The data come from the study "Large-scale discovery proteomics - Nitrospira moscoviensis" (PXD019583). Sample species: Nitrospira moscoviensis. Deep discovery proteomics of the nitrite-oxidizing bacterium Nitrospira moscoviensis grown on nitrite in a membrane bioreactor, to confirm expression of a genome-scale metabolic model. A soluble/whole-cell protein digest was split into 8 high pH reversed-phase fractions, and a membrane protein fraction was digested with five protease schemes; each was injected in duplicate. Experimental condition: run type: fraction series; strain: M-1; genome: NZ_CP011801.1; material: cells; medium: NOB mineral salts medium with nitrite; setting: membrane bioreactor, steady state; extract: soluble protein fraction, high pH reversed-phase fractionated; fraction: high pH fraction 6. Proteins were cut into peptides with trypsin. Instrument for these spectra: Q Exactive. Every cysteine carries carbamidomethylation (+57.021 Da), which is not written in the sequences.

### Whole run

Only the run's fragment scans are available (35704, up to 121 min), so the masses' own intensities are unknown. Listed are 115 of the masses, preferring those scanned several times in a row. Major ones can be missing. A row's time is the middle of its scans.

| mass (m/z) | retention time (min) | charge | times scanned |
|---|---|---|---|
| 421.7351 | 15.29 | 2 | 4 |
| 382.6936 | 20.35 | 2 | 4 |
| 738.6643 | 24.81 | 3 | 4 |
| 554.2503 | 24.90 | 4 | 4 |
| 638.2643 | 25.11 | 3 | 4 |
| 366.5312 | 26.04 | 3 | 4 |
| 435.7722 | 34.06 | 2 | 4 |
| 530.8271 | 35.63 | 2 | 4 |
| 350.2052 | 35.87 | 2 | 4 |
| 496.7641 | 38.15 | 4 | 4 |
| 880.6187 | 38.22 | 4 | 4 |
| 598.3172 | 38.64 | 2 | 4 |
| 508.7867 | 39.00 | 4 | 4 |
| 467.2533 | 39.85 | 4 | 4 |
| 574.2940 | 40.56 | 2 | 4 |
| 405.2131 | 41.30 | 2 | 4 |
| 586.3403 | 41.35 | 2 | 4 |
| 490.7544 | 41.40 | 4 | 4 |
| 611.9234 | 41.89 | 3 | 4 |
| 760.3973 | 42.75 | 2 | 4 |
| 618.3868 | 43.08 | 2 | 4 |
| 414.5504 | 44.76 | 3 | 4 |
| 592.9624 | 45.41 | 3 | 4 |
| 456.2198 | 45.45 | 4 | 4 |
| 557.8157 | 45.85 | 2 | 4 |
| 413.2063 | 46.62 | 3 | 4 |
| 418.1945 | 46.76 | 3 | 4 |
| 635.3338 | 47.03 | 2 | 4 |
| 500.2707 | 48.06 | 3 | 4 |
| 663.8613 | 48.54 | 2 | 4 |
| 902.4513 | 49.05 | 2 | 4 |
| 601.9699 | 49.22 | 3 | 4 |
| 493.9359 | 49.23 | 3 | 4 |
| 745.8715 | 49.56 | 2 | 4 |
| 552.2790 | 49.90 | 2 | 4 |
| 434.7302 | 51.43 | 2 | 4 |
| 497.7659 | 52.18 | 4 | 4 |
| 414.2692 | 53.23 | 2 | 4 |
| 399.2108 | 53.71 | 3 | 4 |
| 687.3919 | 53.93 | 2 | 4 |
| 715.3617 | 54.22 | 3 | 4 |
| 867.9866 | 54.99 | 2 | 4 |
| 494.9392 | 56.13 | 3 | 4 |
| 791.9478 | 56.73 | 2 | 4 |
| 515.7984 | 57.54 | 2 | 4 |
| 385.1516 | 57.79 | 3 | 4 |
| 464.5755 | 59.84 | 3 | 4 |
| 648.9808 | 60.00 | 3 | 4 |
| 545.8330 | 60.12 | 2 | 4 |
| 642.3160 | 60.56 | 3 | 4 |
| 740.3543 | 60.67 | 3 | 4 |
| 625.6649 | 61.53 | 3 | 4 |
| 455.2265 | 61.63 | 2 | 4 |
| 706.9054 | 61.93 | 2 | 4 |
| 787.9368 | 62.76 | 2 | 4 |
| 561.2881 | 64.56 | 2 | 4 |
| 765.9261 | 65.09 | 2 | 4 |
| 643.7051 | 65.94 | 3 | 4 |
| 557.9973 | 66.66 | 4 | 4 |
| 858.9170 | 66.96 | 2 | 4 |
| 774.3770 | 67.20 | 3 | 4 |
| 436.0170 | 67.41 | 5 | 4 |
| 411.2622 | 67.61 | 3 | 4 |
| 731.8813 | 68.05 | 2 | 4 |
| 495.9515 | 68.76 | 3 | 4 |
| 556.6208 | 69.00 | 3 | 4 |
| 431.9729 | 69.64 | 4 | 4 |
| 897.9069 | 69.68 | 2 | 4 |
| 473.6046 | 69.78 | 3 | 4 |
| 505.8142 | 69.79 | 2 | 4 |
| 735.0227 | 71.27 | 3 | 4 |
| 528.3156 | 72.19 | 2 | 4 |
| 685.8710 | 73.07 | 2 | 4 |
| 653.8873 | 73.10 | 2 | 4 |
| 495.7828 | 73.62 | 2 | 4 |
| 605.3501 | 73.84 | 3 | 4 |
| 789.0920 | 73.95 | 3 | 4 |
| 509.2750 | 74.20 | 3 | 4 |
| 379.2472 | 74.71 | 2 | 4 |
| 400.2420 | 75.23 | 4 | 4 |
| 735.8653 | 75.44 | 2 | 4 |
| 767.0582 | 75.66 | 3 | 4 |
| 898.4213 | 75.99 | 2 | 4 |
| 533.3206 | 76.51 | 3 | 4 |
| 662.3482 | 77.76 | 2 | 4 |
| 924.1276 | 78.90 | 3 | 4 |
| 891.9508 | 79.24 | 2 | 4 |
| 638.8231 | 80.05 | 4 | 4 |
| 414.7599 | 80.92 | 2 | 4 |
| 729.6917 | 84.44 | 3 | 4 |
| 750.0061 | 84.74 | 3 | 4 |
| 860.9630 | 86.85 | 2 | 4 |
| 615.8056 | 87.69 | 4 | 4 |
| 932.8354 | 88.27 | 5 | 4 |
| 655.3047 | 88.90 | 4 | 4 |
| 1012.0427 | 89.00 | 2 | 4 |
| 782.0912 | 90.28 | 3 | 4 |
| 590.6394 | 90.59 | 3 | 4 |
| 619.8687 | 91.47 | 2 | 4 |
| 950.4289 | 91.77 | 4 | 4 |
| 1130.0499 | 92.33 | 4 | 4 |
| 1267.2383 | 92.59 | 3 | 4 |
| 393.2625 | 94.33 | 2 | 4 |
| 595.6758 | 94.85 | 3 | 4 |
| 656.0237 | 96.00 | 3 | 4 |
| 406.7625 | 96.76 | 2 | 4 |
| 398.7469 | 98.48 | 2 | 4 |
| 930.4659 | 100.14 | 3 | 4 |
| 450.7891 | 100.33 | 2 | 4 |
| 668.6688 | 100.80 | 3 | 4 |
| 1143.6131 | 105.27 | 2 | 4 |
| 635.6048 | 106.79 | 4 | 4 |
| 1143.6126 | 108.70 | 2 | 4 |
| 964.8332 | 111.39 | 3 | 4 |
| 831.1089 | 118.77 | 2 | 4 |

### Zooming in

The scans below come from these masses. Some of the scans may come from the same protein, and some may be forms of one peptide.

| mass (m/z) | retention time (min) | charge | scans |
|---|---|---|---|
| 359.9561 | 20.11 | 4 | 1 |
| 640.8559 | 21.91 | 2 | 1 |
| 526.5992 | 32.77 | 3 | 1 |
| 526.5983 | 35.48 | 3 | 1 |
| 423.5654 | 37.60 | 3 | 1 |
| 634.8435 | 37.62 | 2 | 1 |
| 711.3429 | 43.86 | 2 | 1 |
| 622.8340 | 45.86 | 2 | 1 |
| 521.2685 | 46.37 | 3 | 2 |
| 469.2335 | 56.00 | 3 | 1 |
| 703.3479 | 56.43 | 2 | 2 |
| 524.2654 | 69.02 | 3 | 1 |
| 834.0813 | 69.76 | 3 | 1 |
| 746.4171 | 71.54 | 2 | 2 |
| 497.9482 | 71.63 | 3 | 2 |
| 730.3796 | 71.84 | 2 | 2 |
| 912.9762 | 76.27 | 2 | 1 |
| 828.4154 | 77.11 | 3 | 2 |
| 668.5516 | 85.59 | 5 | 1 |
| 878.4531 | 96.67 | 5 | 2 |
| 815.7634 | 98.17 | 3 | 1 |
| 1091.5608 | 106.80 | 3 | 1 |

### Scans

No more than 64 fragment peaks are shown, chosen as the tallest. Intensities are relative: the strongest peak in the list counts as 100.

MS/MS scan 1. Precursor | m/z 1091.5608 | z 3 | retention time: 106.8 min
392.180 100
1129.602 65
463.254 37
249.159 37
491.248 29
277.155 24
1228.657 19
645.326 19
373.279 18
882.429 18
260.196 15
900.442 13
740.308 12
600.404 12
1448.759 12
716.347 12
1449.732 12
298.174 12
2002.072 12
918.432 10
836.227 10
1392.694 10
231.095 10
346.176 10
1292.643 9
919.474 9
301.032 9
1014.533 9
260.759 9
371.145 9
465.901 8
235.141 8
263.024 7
Match: YLDVPFTLADATTLTEAGYVGEDVENIILK at M+2 (prob. 90%)
Fragment matches:
231.10: internal TE
249.16: a2
260.20: y2
277.16: b2
346.18: internal PFT
373.28: y3
392.18: b3
463.25: a4
491.25: b4
600.40: y5
645.33: internal PFTLAD
1129.60: y10
1448.76: y13

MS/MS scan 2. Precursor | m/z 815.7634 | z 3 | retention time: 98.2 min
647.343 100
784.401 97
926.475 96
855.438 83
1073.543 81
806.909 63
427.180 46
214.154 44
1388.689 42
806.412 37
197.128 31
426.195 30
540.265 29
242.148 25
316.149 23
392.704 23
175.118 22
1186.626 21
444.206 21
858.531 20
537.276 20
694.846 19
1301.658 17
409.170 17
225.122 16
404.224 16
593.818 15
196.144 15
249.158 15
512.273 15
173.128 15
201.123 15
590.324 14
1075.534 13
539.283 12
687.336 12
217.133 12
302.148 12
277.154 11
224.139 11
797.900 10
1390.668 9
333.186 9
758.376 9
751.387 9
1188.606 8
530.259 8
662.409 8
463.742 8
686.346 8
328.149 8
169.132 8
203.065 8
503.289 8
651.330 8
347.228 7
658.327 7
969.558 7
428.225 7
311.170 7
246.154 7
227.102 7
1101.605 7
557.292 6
Match: no confident match

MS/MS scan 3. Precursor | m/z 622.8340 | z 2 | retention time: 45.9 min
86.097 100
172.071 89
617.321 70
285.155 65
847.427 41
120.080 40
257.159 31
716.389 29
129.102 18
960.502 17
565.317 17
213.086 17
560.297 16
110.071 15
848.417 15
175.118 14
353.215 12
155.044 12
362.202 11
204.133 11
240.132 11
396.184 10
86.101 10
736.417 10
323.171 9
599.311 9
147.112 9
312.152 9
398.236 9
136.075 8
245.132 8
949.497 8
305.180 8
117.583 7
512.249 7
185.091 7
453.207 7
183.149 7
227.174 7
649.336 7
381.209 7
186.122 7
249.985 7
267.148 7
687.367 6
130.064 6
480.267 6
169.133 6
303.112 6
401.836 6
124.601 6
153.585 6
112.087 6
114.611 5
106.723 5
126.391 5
Match: GNILMVGPTGTGK (prob. 99%)
Fragment matches:
86.10: immonium L/I
129.10: y1-H2O
147.11: y1
155.04: b2-NH3
172.07: b2
186.12: y2-H2O
204.13: y2
227.17: internal IL
245.13: internal LM
257.16: a3
285.16: b3
305.18: y3
362.20: y4
381.21: b4-NH3
398.24: b4
512.25: b5-NH3
560.30: y6
599.31: y7-H2O
617.32: y7
716.39: y8
847.43: y9
960.50: y10

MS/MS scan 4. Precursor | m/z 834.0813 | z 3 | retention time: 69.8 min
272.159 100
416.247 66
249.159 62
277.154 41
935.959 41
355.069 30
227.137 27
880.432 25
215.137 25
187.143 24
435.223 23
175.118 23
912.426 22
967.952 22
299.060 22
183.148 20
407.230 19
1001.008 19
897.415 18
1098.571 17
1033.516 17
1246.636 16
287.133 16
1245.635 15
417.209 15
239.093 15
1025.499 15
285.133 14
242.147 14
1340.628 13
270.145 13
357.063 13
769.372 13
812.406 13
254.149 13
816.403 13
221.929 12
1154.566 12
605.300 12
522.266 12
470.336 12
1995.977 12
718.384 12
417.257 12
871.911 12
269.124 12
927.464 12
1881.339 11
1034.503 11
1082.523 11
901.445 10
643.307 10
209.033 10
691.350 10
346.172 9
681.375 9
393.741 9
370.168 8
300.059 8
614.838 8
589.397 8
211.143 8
Match: SAIYLQGTQLDFHKDLM[Oxidation]GGNFK at M+1 (prob. 90%)
Fragment matches:
254.15: b3-H2O
269.12: internal QGT-H2O
272.16: b3
277.15: y2-NH3
287.13: internal QGT
417.21: b4-H2O
435.22: b4
522.27: y5
605.30: y6-CH4SO
718.38: y7-CH4SO
769.37: y13 2+
812.41: parent-CH4SO 3+
880.43: y16-CH4SO 2+
897.42: y8
912.43: y16 2+
967.95: y17-NH3 2+
1025.50: y9
1245.64: y11-CH4SO
1246.64: y11-CH4SO isotope

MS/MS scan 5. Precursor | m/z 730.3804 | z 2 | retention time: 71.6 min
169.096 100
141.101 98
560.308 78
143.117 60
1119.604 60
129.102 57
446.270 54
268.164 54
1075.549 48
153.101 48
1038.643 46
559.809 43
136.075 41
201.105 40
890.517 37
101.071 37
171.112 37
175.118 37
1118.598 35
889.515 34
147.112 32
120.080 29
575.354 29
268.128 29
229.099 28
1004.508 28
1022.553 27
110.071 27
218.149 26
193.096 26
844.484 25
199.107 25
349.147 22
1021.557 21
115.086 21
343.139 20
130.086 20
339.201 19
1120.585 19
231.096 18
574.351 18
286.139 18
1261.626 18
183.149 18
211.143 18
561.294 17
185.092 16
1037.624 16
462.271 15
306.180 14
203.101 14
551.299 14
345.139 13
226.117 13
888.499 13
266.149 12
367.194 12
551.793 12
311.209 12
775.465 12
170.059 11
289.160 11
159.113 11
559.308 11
Match: TPSVACGILDGITR (prob. 99%)
Fragment matches:
171.11: a2
175.12: y1
199.11: b2
268.13: b3-H2O
286.14: b3
367.19: b4-H2O
446.27: y4
561.29: y5
844.48: y8
1004.51: y9
1075.55: y10

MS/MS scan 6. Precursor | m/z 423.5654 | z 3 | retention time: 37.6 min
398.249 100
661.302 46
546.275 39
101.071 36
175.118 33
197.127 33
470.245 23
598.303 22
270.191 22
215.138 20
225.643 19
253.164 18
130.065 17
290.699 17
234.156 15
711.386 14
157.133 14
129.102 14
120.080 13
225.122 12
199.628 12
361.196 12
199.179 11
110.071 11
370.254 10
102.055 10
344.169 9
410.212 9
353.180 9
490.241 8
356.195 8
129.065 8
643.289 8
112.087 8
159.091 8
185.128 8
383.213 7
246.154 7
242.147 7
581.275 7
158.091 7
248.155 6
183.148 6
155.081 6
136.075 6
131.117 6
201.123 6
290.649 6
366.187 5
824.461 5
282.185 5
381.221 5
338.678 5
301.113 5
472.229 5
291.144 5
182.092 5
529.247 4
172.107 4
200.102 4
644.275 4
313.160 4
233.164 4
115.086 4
Match: LRQPLDGQWR (prob. 99%)
Fragment matches:
101.07: immonium Q
112.09: immonium R-NH3
158.09: y1-NH3
159.09: immonium W
175.12: y1
199.63: b3 2+
248.16: b4 2+
253.16: b2-NH3
270.19: b2
301.11: internal DGQ
344.17: y2-NH3
361.20: y2
370.25: a3
381.22: b3-NH3
398.25: b3
472.23: y3-NH3
529.25: y4-NH3
546.28: y4
643.29: y5-H2O
644.28: y5-NH3
661.30: y5
Likely co-fragmented peptide: ELQALLQSHAR (3+), giving y2 246.15, y3 383.21, y4 470.25, y5 598.30, y6 711.39

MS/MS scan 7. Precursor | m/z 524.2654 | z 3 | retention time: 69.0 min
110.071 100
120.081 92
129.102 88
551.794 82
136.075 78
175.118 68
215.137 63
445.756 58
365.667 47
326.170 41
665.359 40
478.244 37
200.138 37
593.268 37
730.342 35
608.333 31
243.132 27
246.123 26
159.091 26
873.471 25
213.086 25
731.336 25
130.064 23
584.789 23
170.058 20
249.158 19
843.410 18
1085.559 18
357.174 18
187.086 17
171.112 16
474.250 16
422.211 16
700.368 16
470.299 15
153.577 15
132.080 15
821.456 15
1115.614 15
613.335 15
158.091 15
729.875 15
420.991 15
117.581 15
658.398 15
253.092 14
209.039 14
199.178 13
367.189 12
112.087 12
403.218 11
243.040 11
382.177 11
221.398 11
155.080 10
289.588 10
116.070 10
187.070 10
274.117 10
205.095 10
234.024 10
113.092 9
Match: KSWPDLLHDAMTR at M+1 (prob. 99%)
Fragment matches:
110.07: immonium H
112.09: immonium R-NH3
158.09: y1-NH3
159.09: immonium W
175.12: y1
326.17: internal PDL
365.67: y6 2+
422.21: y7 2+
478.24: y4
584.79: y10 2+
593.27: y5
843.41: y7

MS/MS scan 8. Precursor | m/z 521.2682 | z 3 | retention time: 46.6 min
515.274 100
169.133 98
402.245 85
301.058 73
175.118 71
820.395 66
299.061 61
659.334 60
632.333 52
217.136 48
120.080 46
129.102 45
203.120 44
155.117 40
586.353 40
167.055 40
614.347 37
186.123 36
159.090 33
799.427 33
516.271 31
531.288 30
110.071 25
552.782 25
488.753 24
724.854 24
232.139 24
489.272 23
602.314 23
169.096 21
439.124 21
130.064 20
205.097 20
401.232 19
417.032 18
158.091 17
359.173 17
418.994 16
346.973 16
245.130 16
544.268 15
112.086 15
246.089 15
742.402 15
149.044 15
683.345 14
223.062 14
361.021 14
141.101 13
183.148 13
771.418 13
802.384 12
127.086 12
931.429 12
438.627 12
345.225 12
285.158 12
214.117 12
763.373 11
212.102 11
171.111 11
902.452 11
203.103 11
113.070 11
Match: RLMNVQGMTEGGLR (prob. 99%)
Fragment matches:
112.09: immonium R-NH3
127.09: b2-NH3 2+
158.09: y1-NH3
175.12: y1
345.23: y3
359.17: internal LMN
401.23: b3
402.25: y4
515.27: b4
531.29: y5
614.35: b5
632.33: y6
742.40: b6
763.37: y7
799.43: b7
802.38: y8-H2O
820.40: y8
931.43: y9-NH3

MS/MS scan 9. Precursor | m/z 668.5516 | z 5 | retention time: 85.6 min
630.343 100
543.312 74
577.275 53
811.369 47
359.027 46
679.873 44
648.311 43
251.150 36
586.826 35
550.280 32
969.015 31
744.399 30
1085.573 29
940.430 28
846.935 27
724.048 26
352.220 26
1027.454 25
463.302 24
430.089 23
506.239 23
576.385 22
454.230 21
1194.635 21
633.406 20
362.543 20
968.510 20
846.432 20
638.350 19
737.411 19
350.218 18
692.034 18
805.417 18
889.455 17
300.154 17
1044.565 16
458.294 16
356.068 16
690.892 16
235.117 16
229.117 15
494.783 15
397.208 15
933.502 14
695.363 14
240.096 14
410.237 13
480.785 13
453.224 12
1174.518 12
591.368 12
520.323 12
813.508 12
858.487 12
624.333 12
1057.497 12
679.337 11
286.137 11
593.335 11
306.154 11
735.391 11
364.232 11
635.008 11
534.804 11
Match: ALGPALDVADPFPHAYTLEVSSPGLDRPFKR at M+2 (prob. 90%)
Fragment matches:
286.14: internal DVA
300.15: internal ALD
306.15: internal PHA
352.22: y5 2+
362.54: y9 3+
397.21: internal PALD
410.24: b5
453.22: internal FPHA
494.78: y8 2+
534.80: y9-NH3 2+
543.31: y9 2+
586.83: y10 2+
630.34: y11 2+
638.35: b7
679.87: y12 2+
724.05: y19 3+
735.39: y13-H2O 2+
737.41: b8
744.40: y13 2+
805.42: y21 3+
968.51: y17 2+
969.02: y17 2+ isotope
1085.57: y19 2+

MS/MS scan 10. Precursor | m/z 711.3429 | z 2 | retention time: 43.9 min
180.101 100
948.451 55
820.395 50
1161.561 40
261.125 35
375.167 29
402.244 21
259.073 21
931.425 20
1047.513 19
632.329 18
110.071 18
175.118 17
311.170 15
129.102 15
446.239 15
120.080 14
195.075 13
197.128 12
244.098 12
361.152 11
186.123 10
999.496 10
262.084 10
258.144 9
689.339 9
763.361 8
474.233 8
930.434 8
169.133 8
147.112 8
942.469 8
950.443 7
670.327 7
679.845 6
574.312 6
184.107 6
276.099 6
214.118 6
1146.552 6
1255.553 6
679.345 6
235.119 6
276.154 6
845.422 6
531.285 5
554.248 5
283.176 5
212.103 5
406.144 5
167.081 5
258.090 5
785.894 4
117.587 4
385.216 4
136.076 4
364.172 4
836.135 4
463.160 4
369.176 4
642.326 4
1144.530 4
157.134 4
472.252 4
Relative to scan 8, this peptide measures about 140.11 Da lighter. Recurring here: scan 8's y1, y4, y5, y6 and y8. Shifted by that mass: scan 8's b3 to 261.13 (b2 here), b4 to 375.17 (b3 here), b5 to 474.23 (b4 here).
Match: LM[Oxidation]NVQGMTEGGLR (prob. 99%)
Fragment matches:
175.12: y1
186.12: internal NV-CO
197.13: b2-CH4SO
214.12: internal NV
261.13: b2
262.08: internal M[Oxidation]N
311.17: b3-CH4SO
361.15: internal M[Oxidation]NV
375.17: b3
385.22: y4-NH3
402.24: y4
446.24: a4
474.23: b4
531.29: y5
632.33: y6
679.35: parent-CH4SO 2+
679.85: parent-CH4SO 2+ isotope
820.40: y8
930.43: y9-H2O
931.43: y9-NH3
948.45: y9
1047.51: y10
1144.53: y11-NH3
1161.56: y11

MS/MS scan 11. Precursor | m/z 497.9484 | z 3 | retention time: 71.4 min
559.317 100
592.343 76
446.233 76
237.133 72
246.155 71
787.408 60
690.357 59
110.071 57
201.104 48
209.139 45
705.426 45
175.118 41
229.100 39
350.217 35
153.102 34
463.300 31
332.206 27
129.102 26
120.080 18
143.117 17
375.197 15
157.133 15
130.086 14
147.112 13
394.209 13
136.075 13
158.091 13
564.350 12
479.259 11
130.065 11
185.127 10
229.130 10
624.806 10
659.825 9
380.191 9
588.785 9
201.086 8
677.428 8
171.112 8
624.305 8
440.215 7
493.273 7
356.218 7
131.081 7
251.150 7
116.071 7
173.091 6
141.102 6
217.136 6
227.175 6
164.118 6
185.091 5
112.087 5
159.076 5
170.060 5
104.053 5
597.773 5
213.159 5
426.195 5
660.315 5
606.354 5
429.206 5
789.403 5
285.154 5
Match: HVILELPMIAEAR (prob. 99%)
Fragment matches:
104.05: immonium M
110.07: immonium H
112.09: immonium R-NH3
157.13: internal IA-CO
158.09: y1-NH3
173.09: internal AE-CO
175.12: y1
185.13: internal IA
201.09: internal AE
201.10: internal PM-CO
209.14: a2
213.16: internal VI
227.18: internal IL
229.10: internal PM
229.13: y2-NH3
237.13: b2
246.16: y2
332.21: b3-H2O
350.22: b3
356.22: internal ILE
375.20: y3
394.21: y7 2+
429.21: y4-NH3
446.23: y4
463.30: b4
559.32: y5
564.35: a5
592.34: b5
677.43: a6
690.36: y6
705.43: b6
787.41: y7

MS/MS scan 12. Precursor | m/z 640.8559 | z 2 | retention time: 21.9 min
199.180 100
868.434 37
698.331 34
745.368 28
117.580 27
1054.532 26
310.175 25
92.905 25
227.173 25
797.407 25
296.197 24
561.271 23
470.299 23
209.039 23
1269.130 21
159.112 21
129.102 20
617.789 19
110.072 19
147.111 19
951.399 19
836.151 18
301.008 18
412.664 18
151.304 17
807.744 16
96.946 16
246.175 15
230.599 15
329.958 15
Match: ILSVAVHNHYK (prob. 99%)
Fragment matches:
110.07: immonium H
129.10: y1-H2O
147.11: y1
199.18: a2
227.17: b2
296.20: b3-H2O
310.18: y2
561.27: y4
698.33: y5
797.41: y6
868.43: y7
1054.53: y9

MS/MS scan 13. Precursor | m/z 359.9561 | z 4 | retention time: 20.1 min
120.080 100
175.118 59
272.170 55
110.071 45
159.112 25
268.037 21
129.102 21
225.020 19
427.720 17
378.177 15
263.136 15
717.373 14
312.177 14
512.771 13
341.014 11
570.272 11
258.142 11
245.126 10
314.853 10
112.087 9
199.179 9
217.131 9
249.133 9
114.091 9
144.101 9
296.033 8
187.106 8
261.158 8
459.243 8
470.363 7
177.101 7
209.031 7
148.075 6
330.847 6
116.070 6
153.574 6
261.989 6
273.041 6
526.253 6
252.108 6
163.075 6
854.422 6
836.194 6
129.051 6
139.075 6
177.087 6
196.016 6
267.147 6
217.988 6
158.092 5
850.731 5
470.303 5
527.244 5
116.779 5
Match: ILSVAVHNHYKR (prob. 90%)
Fragment matches:
110.07: immonium H
112.09: immonium R-NH3
158.09: y1-NH3
175.12: y1
199.18: a2
258.14: internal SVA
427.72: y6 2+
512.77: y8 2+
717.37: y5
854.42: y6

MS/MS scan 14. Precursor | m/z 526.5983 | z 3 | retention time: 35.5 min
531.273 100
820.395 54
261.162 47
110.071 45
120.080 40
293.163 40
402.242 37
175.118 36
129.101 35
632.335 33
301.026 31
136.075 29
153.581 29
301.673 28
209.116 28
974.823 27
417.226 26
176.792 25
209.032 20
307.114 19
Compared with scan 8, this peptide measures about 15.99 Da heavier. Shared peaks include that scan's y1, y4, y6 and y8. Moved by the same mass: scan 8's b3 to 417.23, b4 to 531.27.
Match: RLM[Oxidation]NVQGMTEGGLR (prob. 90%)
Fragment matches:
175.12: y1
209.12: b3 2+
402.24: y4
417.23: b3
531.27: b4
632.34: y6
820.40: y8

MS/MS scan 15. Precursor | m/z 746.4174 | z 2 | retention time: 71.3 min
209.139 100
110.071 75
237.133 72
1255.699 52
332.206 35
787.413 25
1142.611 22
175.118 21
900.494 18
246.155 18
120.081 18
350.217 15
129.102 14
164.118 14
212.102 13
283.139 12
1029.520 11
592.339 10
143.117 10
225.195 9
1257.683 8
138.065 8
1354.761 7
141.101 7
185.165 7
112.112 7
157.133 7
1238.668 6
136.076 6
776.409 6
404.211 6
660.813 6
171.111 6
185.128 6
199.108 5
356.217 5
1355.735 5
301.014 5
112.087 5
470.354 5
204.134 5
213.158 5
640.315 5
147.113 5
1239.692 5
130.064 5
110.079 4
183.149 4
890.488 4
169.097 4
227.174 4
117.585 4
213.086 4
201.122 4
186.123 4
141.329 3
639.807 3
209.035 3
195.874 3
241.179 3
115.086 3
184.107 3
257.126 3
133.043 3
The same neutral mass as scan 11, at another charge and at about the same time. Shared peaks include scan 11's b2, b3, b5, y1, y2 and y7.
Match: HVILELPMIAEAR (prob. 99%)
Fragment matches:
110.07: immonium H
112.09: immonium R-NH3
157.13: internal IA-CO
175.12: y1
185.13: internal IA
185.17: internal VI-CO
209.14: a2
213.16: internal VI
227.17: internal IL
237.13: b2
246.16: y2
332.21: b3-H2O
350.22: b3
356.22: internal ILE
592.34: b5
787.41: y7
900.49: y8
1029.52: y9
1142.61: y10
1238.67: y11-NH3
1255.70: y11
1354.76: y12

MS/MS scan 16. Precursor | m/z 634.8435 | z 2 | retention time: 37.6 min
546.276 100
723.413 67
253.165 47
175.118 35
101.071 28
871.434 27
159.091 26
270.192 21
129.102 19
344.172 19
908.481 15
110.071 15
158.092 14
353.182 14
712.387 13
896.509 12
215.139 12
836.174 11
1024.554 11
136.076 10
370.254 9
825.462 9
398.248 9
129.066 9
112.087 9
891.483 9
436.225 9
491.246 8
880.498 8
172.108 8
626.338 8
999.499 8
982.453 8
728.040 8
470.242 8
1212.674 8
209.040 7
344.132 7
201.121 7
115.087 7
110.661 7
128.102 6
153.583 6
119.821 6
The same neutral mass as scan 6, at another charge and at about the same time. Recurring here: that scan's b2, b3, y1 and y4.
Match: LRQPLDGQWR (prob. 99%)
Fragment matches:
101.07: immonium Q
112.09: immonium R-NH3
158.09: y1-NH3
159.09: immonium W
175.12: y1
253.17: b2-NH3
270.19: b2
344.17: y2-NH3
370.25: a3
398.25: b3
436.23: y7 2+
491.25: y8-H2O 2+
546.28: y4
626.34: parent-NH3 2+
723.41: b6
871.43: y7
880.50: a8
891.48: b8-NH3
908.48: b8
999.50: y8

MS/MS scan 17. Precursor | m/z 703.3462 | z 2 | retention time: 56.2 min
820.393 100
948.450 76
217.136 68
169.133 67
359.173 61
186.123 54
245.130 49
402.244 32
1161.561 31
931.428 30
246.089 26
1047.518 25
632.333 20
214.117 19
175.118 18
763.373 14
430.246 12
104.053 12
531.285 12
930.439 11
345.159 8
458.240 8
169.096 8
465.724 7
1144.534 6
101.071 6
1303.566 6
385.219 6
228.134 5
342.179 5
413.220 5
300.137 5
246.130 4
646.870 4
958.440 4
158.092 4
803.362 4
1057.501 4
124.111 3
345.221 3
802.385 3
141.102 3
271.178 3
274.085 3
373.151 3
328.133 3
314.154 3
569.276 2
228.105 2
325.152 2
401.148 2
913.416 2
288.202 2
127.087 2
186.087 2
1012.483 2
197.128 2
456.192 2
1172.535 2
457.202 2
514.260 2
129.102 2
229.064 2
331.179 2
Against scan 10, this peptide measures about 15.99 Da lighter. Shared peaks include that scan's y1, y4, y5, y6, y8, y9, y10 and y11. Shifted by that mass: scan 10's b2 to 245.13, b3 to 359.17, b4 to 458.24.
Match: LMNVQGMTEGGLR (prob. 99%)
Fragment matches:
101.07: immonium Q
104.05: immonium M
158.09: y1-NH3
175.12: y1
186.09: internal QG
186.12: internal NV-CO
214.12: internal NV
217.14: a2
228.13: internal VQ
245.13: b2
246.09: internal MN
271.18: y2-NH3
288.20: y2
331.18: a3
345.16: internal MNV
345.22: y3
359.17: b3
385.22: y4-NH3
402.24: y4
430.25: a4
458.24: b4
465.72: y9-H2O 2+
514.26: y5-NH3
531.29: y5
569.28: b5-NH3
632.33: y6
763.37: y7
802.39: y8-H2O
803.36: y8-NH3
820.39: y8
930.44: y9-H2O
931.43: y9-NH3
948.45: y9
1047.52: y10
1144.53: y11-NH3
1161.56: y11

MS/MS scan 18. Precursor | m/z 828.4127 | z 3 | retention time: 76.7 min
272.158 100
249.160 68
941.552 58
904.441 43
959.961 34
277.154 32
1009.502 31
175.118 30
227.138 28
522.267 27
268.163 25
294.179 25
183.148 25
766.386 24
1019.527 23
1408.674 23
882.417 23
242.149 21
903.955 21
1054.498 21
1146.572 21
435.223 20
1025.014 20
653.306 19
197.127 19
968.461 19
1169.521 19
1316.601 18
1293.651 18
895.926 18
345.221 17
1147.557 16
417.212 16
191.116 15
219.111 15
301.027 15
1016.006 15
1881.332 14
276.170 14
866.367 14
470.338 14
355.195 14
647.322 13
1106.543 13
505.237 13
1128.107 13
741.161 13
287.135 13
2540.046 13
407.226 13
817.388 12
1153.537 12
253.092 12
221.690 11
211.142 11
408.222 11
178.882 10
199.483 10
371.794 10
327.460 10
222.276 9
Match: SAIYLQGTQLDFHKDLMGGNFK (prob. 99%)
Fragment matches:
242.15: internal LQ
272.16: b3
276.17: y2-H2O
277.15: y2-NH3
287.14: internal QGT
294.18: y2
407.23: a4
408.22: y3
417.21: b4-H2O
435.22: b4
505.24: y5-NH3
522.27: y5
647.32: y11 2+
653.31: y6
766.39: y7
895.93: y16-NH3 2+
904.44: y16 2+
959.96: y17-NH3 2+
968.46: y17 2+
1009.50: y9
1016.01: y18-H2O 2+
1025.01: y18 2+
1106.54: y19 2+
1146.57: y10
1293.65: y11
1408.67: y12

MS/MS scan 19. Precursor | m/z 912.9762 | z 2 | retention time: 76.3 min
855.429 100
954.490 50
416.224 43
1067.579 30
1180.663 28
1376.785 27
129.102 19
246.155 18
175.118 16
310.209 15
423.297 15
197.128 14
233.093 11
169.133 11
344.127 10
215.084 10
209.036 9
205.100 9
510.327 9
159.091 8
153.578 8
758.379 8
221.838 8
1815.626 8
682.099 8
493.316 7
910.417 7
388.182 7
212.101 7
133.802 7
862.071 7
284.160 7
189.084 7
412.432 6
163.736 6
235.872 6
Match: MTESPVLIVPGIGDSGPR (prob. 99%)
Fragment matches:
169.13: internal PV-CO
175.12: y1
197.13: internal PV
205.10: a2
215.08: b2-H2O
233.09: b2
284.16: internal SPV
310.21: internal PVL
344.13: b3-H2O
416.22: y4
423.30: internal PVLI
758.38: b7
855.43: y9
954.49: y10
1067.58: b10
1180.66: y12
1376.79: y14

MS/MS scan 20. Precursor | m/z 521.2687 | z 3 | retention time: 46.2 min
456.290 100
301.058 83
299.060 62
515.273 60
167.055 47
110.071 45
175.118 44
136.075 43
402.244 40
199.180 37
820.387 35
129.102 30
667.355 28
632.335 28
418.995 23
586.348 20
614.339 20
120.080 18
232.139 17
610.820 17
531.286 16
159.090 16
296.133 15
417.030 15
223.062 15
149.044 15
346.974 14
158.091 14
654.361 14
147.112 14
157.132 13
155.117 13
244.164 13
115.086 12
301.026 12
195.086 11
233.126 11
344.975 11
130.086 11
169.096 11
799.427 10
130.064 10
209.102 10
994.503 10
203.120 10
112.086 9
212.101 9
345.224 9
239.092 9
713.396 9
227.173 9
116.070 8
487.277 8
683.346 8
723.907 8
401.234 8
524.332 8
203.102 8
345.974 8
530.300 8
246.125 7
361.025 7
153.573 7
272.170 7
Same precursor as scan 8 and at about the same time. Recurring here: that scan's b5, b7, y1, y3, y4, y5, y6 and y8.
Match: RLMNVQGMTEGGLR (prob. 99%)
Fragment matches:
112.09: immonium R-NH3
158.09: y1-NH3
175.12: y1
345.22: y3
401.23: b3
402.24: y4
487.28: a4
515.27: b4
531.29: y5
586.35: a5
614.34: b5
632.34: y6
799.43: b7
820.39: y8

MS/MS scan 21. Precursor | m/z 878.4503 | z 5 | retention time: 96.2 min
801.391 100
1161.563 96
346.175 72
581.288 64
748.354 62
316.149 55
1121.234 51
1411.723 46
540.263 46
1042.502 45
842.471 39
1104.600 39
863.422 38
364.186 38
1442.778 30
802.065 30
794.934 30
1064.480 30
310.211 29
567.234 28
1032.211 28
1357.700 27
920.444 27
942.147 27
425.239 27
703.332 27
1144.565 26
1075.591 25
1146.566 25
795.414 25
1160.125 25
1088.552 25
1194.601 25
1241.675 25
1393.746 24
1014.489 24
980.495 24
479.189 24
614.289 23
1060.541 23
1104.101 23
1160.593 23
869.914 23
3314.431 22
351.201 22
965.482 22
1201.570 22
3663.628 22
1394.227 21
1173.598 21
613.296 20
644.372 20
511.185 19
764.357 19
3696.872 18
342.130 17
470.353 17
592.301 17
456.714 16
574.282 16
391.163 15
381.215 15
Match: none found

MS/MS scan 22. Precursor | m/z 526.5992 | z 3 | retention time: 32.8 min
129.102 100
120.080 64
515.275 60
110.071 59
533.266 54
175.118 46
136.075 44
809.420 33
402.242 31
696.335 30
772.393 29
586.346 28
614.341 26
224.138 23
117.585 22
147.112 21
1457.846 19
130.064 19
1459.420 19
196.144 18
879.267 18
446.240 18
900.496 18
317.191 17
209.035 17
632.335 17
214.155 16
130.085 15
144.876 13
The same precursor as scan 14, but 3 min earlier. A modification may sit on another residue here, which would move the fragments between the two sites. The peaks in common include that scan's y1, y4 and y6.
Match: RLMNVQGM[Oxidation]TEGGLR (prob. 90%)
Fragment matches:
175.12: y1
402.24: y4
515.28: b4
586.35: a5
614.34: b5
632.34: y6
772.39: y8-CH4SO

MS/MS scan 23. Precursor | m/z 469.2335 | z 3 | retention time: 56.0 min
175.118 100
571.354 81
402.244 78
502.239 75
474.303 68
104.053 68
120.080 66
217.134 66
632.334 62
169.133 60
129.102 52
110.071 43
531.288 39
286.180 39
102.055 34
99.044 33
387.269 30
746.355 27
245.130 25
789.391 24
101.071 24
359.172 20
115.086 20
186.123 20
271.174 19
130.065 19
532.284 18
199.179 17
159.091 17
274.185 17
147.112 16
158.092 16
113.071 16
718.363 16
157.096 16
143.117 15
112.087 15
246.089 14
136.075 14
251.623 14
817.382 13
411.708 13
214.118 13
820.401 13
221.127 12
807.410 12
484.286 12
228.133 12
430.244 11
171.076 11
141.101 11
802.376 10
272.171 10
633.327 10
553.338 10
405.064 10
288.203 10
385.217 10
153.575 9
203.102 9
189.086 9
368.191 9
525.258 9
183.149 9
Same neutral mass as scan 17, at another charge and at about the same time. Shared peaks include scan 17's b2, b3, y1, y2, y4, y5, y6 and y8.
Match: LMNVQGMTEGGLR (prob. 99%)
Fragment matches:
101.07: immonium Q
102.06: immonium E
104.05: immonium M
112.09: immonium R-NH3
158.09: y1-NH3
175.12: y1
217.13: a2
228.13: internal GGL
245.13: b2
271.17: y2-NH3
288.20: y2
359.17: b3
385.22: y4-NH3
402.24: y4
531.29: y5
632.33: y6
746.36: y7-NH3
802.38: y8-H2O
820.40: y8

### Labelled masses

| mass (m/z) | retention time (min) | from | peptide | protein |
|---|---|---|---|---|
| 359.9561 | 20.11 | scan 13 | ILSVAVHNHYKR | clpX |
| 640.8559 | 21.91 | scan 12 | ILSVAVHNHYK | clpX |
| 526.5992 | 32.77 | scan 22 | RLMNVQGM[Oxidation]TEGGLR | iscA |
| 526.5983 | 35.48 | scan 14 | RLM[Oxidation]NVQGMTEGGLR | iscA |
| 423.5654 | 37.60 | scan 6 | LRQPLDGQWR | yhbC |
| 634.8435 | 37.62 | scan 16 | LRQPLDGQWR | yhbC |
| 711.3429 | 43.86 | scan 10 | LM[Oxidation]NVQGMTEGGLR | iscA |
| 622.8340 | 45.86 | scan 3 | GNILMVGPTGTGK | clpX |
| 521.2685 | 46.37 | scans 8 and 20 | RLMNVQGMTEGGLR | iscA |
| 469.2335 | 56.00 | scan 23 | LMNVQGMTEGGLR | iscA |
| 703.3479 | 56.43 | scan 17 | LMNVQGMTEGGLR | iscA |
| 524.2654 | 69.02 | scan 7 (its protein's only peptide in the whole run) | KSWPDLLHDAMTR at M+1 | ilvE (rests on one peptide) |
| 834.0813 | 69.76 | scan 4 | SAIYLQGTQLDFHKDLM[Oxidation]GGNFK at M+1 | iscA |
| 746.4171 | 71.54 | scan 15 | HVILELPMIAEAR | yhbC |
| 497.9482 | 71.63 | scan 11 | HVILELPMIAEAR | yhbC |
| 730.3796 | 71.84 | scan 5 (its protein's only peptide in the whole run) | TPSVACGILDGITR | ilvE (rests on one peptide) |
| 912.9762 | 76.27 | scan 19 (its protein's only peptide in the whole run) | MTESPVLIVPGIGDSGPR | Alpha/beta hydrolase (A0A0K2GC79) (rests on one peptide) |
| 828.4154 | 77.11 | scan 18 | SAIYLQGTQLDFHKDLMGGNFK | iscA |
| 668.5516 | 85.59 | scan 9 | ALGPALDVADPFPHAYTLEVSSPGLDRPFKR at M+2 | yhbC |
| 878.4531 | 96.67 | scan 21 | unlabelled | - |
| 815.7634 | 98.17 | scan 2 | unlabelled | - |
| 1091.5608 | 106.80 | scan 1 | YLDVPFTLADATTLTEAGYVGEDVENIILK at M+2 | clpX |

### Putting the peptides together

- Scans 1, 3, 12 and 13: 4 peptides of ATP-dependent Clp protease ATP-binding subunit ClpX (clpX, A0A0K2G6R0). These scans cover residues 84-95, 111-123 and 133-162 of its 418 residues.
- Scans 4, 8, 10, 14, 17, 18, 20, 22 and 23: 3 peptides of FeS cluster assembly protein (iscA, A0A0K2GJ83). These scans cover residues 25-38 and 79-100 of its 118 residues.
- Scans 5 and 7: 2 peptides of branched-chain-amino-acid transaminase (ilvE, A0A0K2GI80). These scans cover residues 67-79 and 202-215 of its 290 residues.
- Scans 6, 9, 11, 15 and 16: 3 peptides of Ribosome maturation factor RimP (yhbC, A0A0K2GJ05). These scans cover residues 65-95, 111-120 and 146-158 of its 163 residues.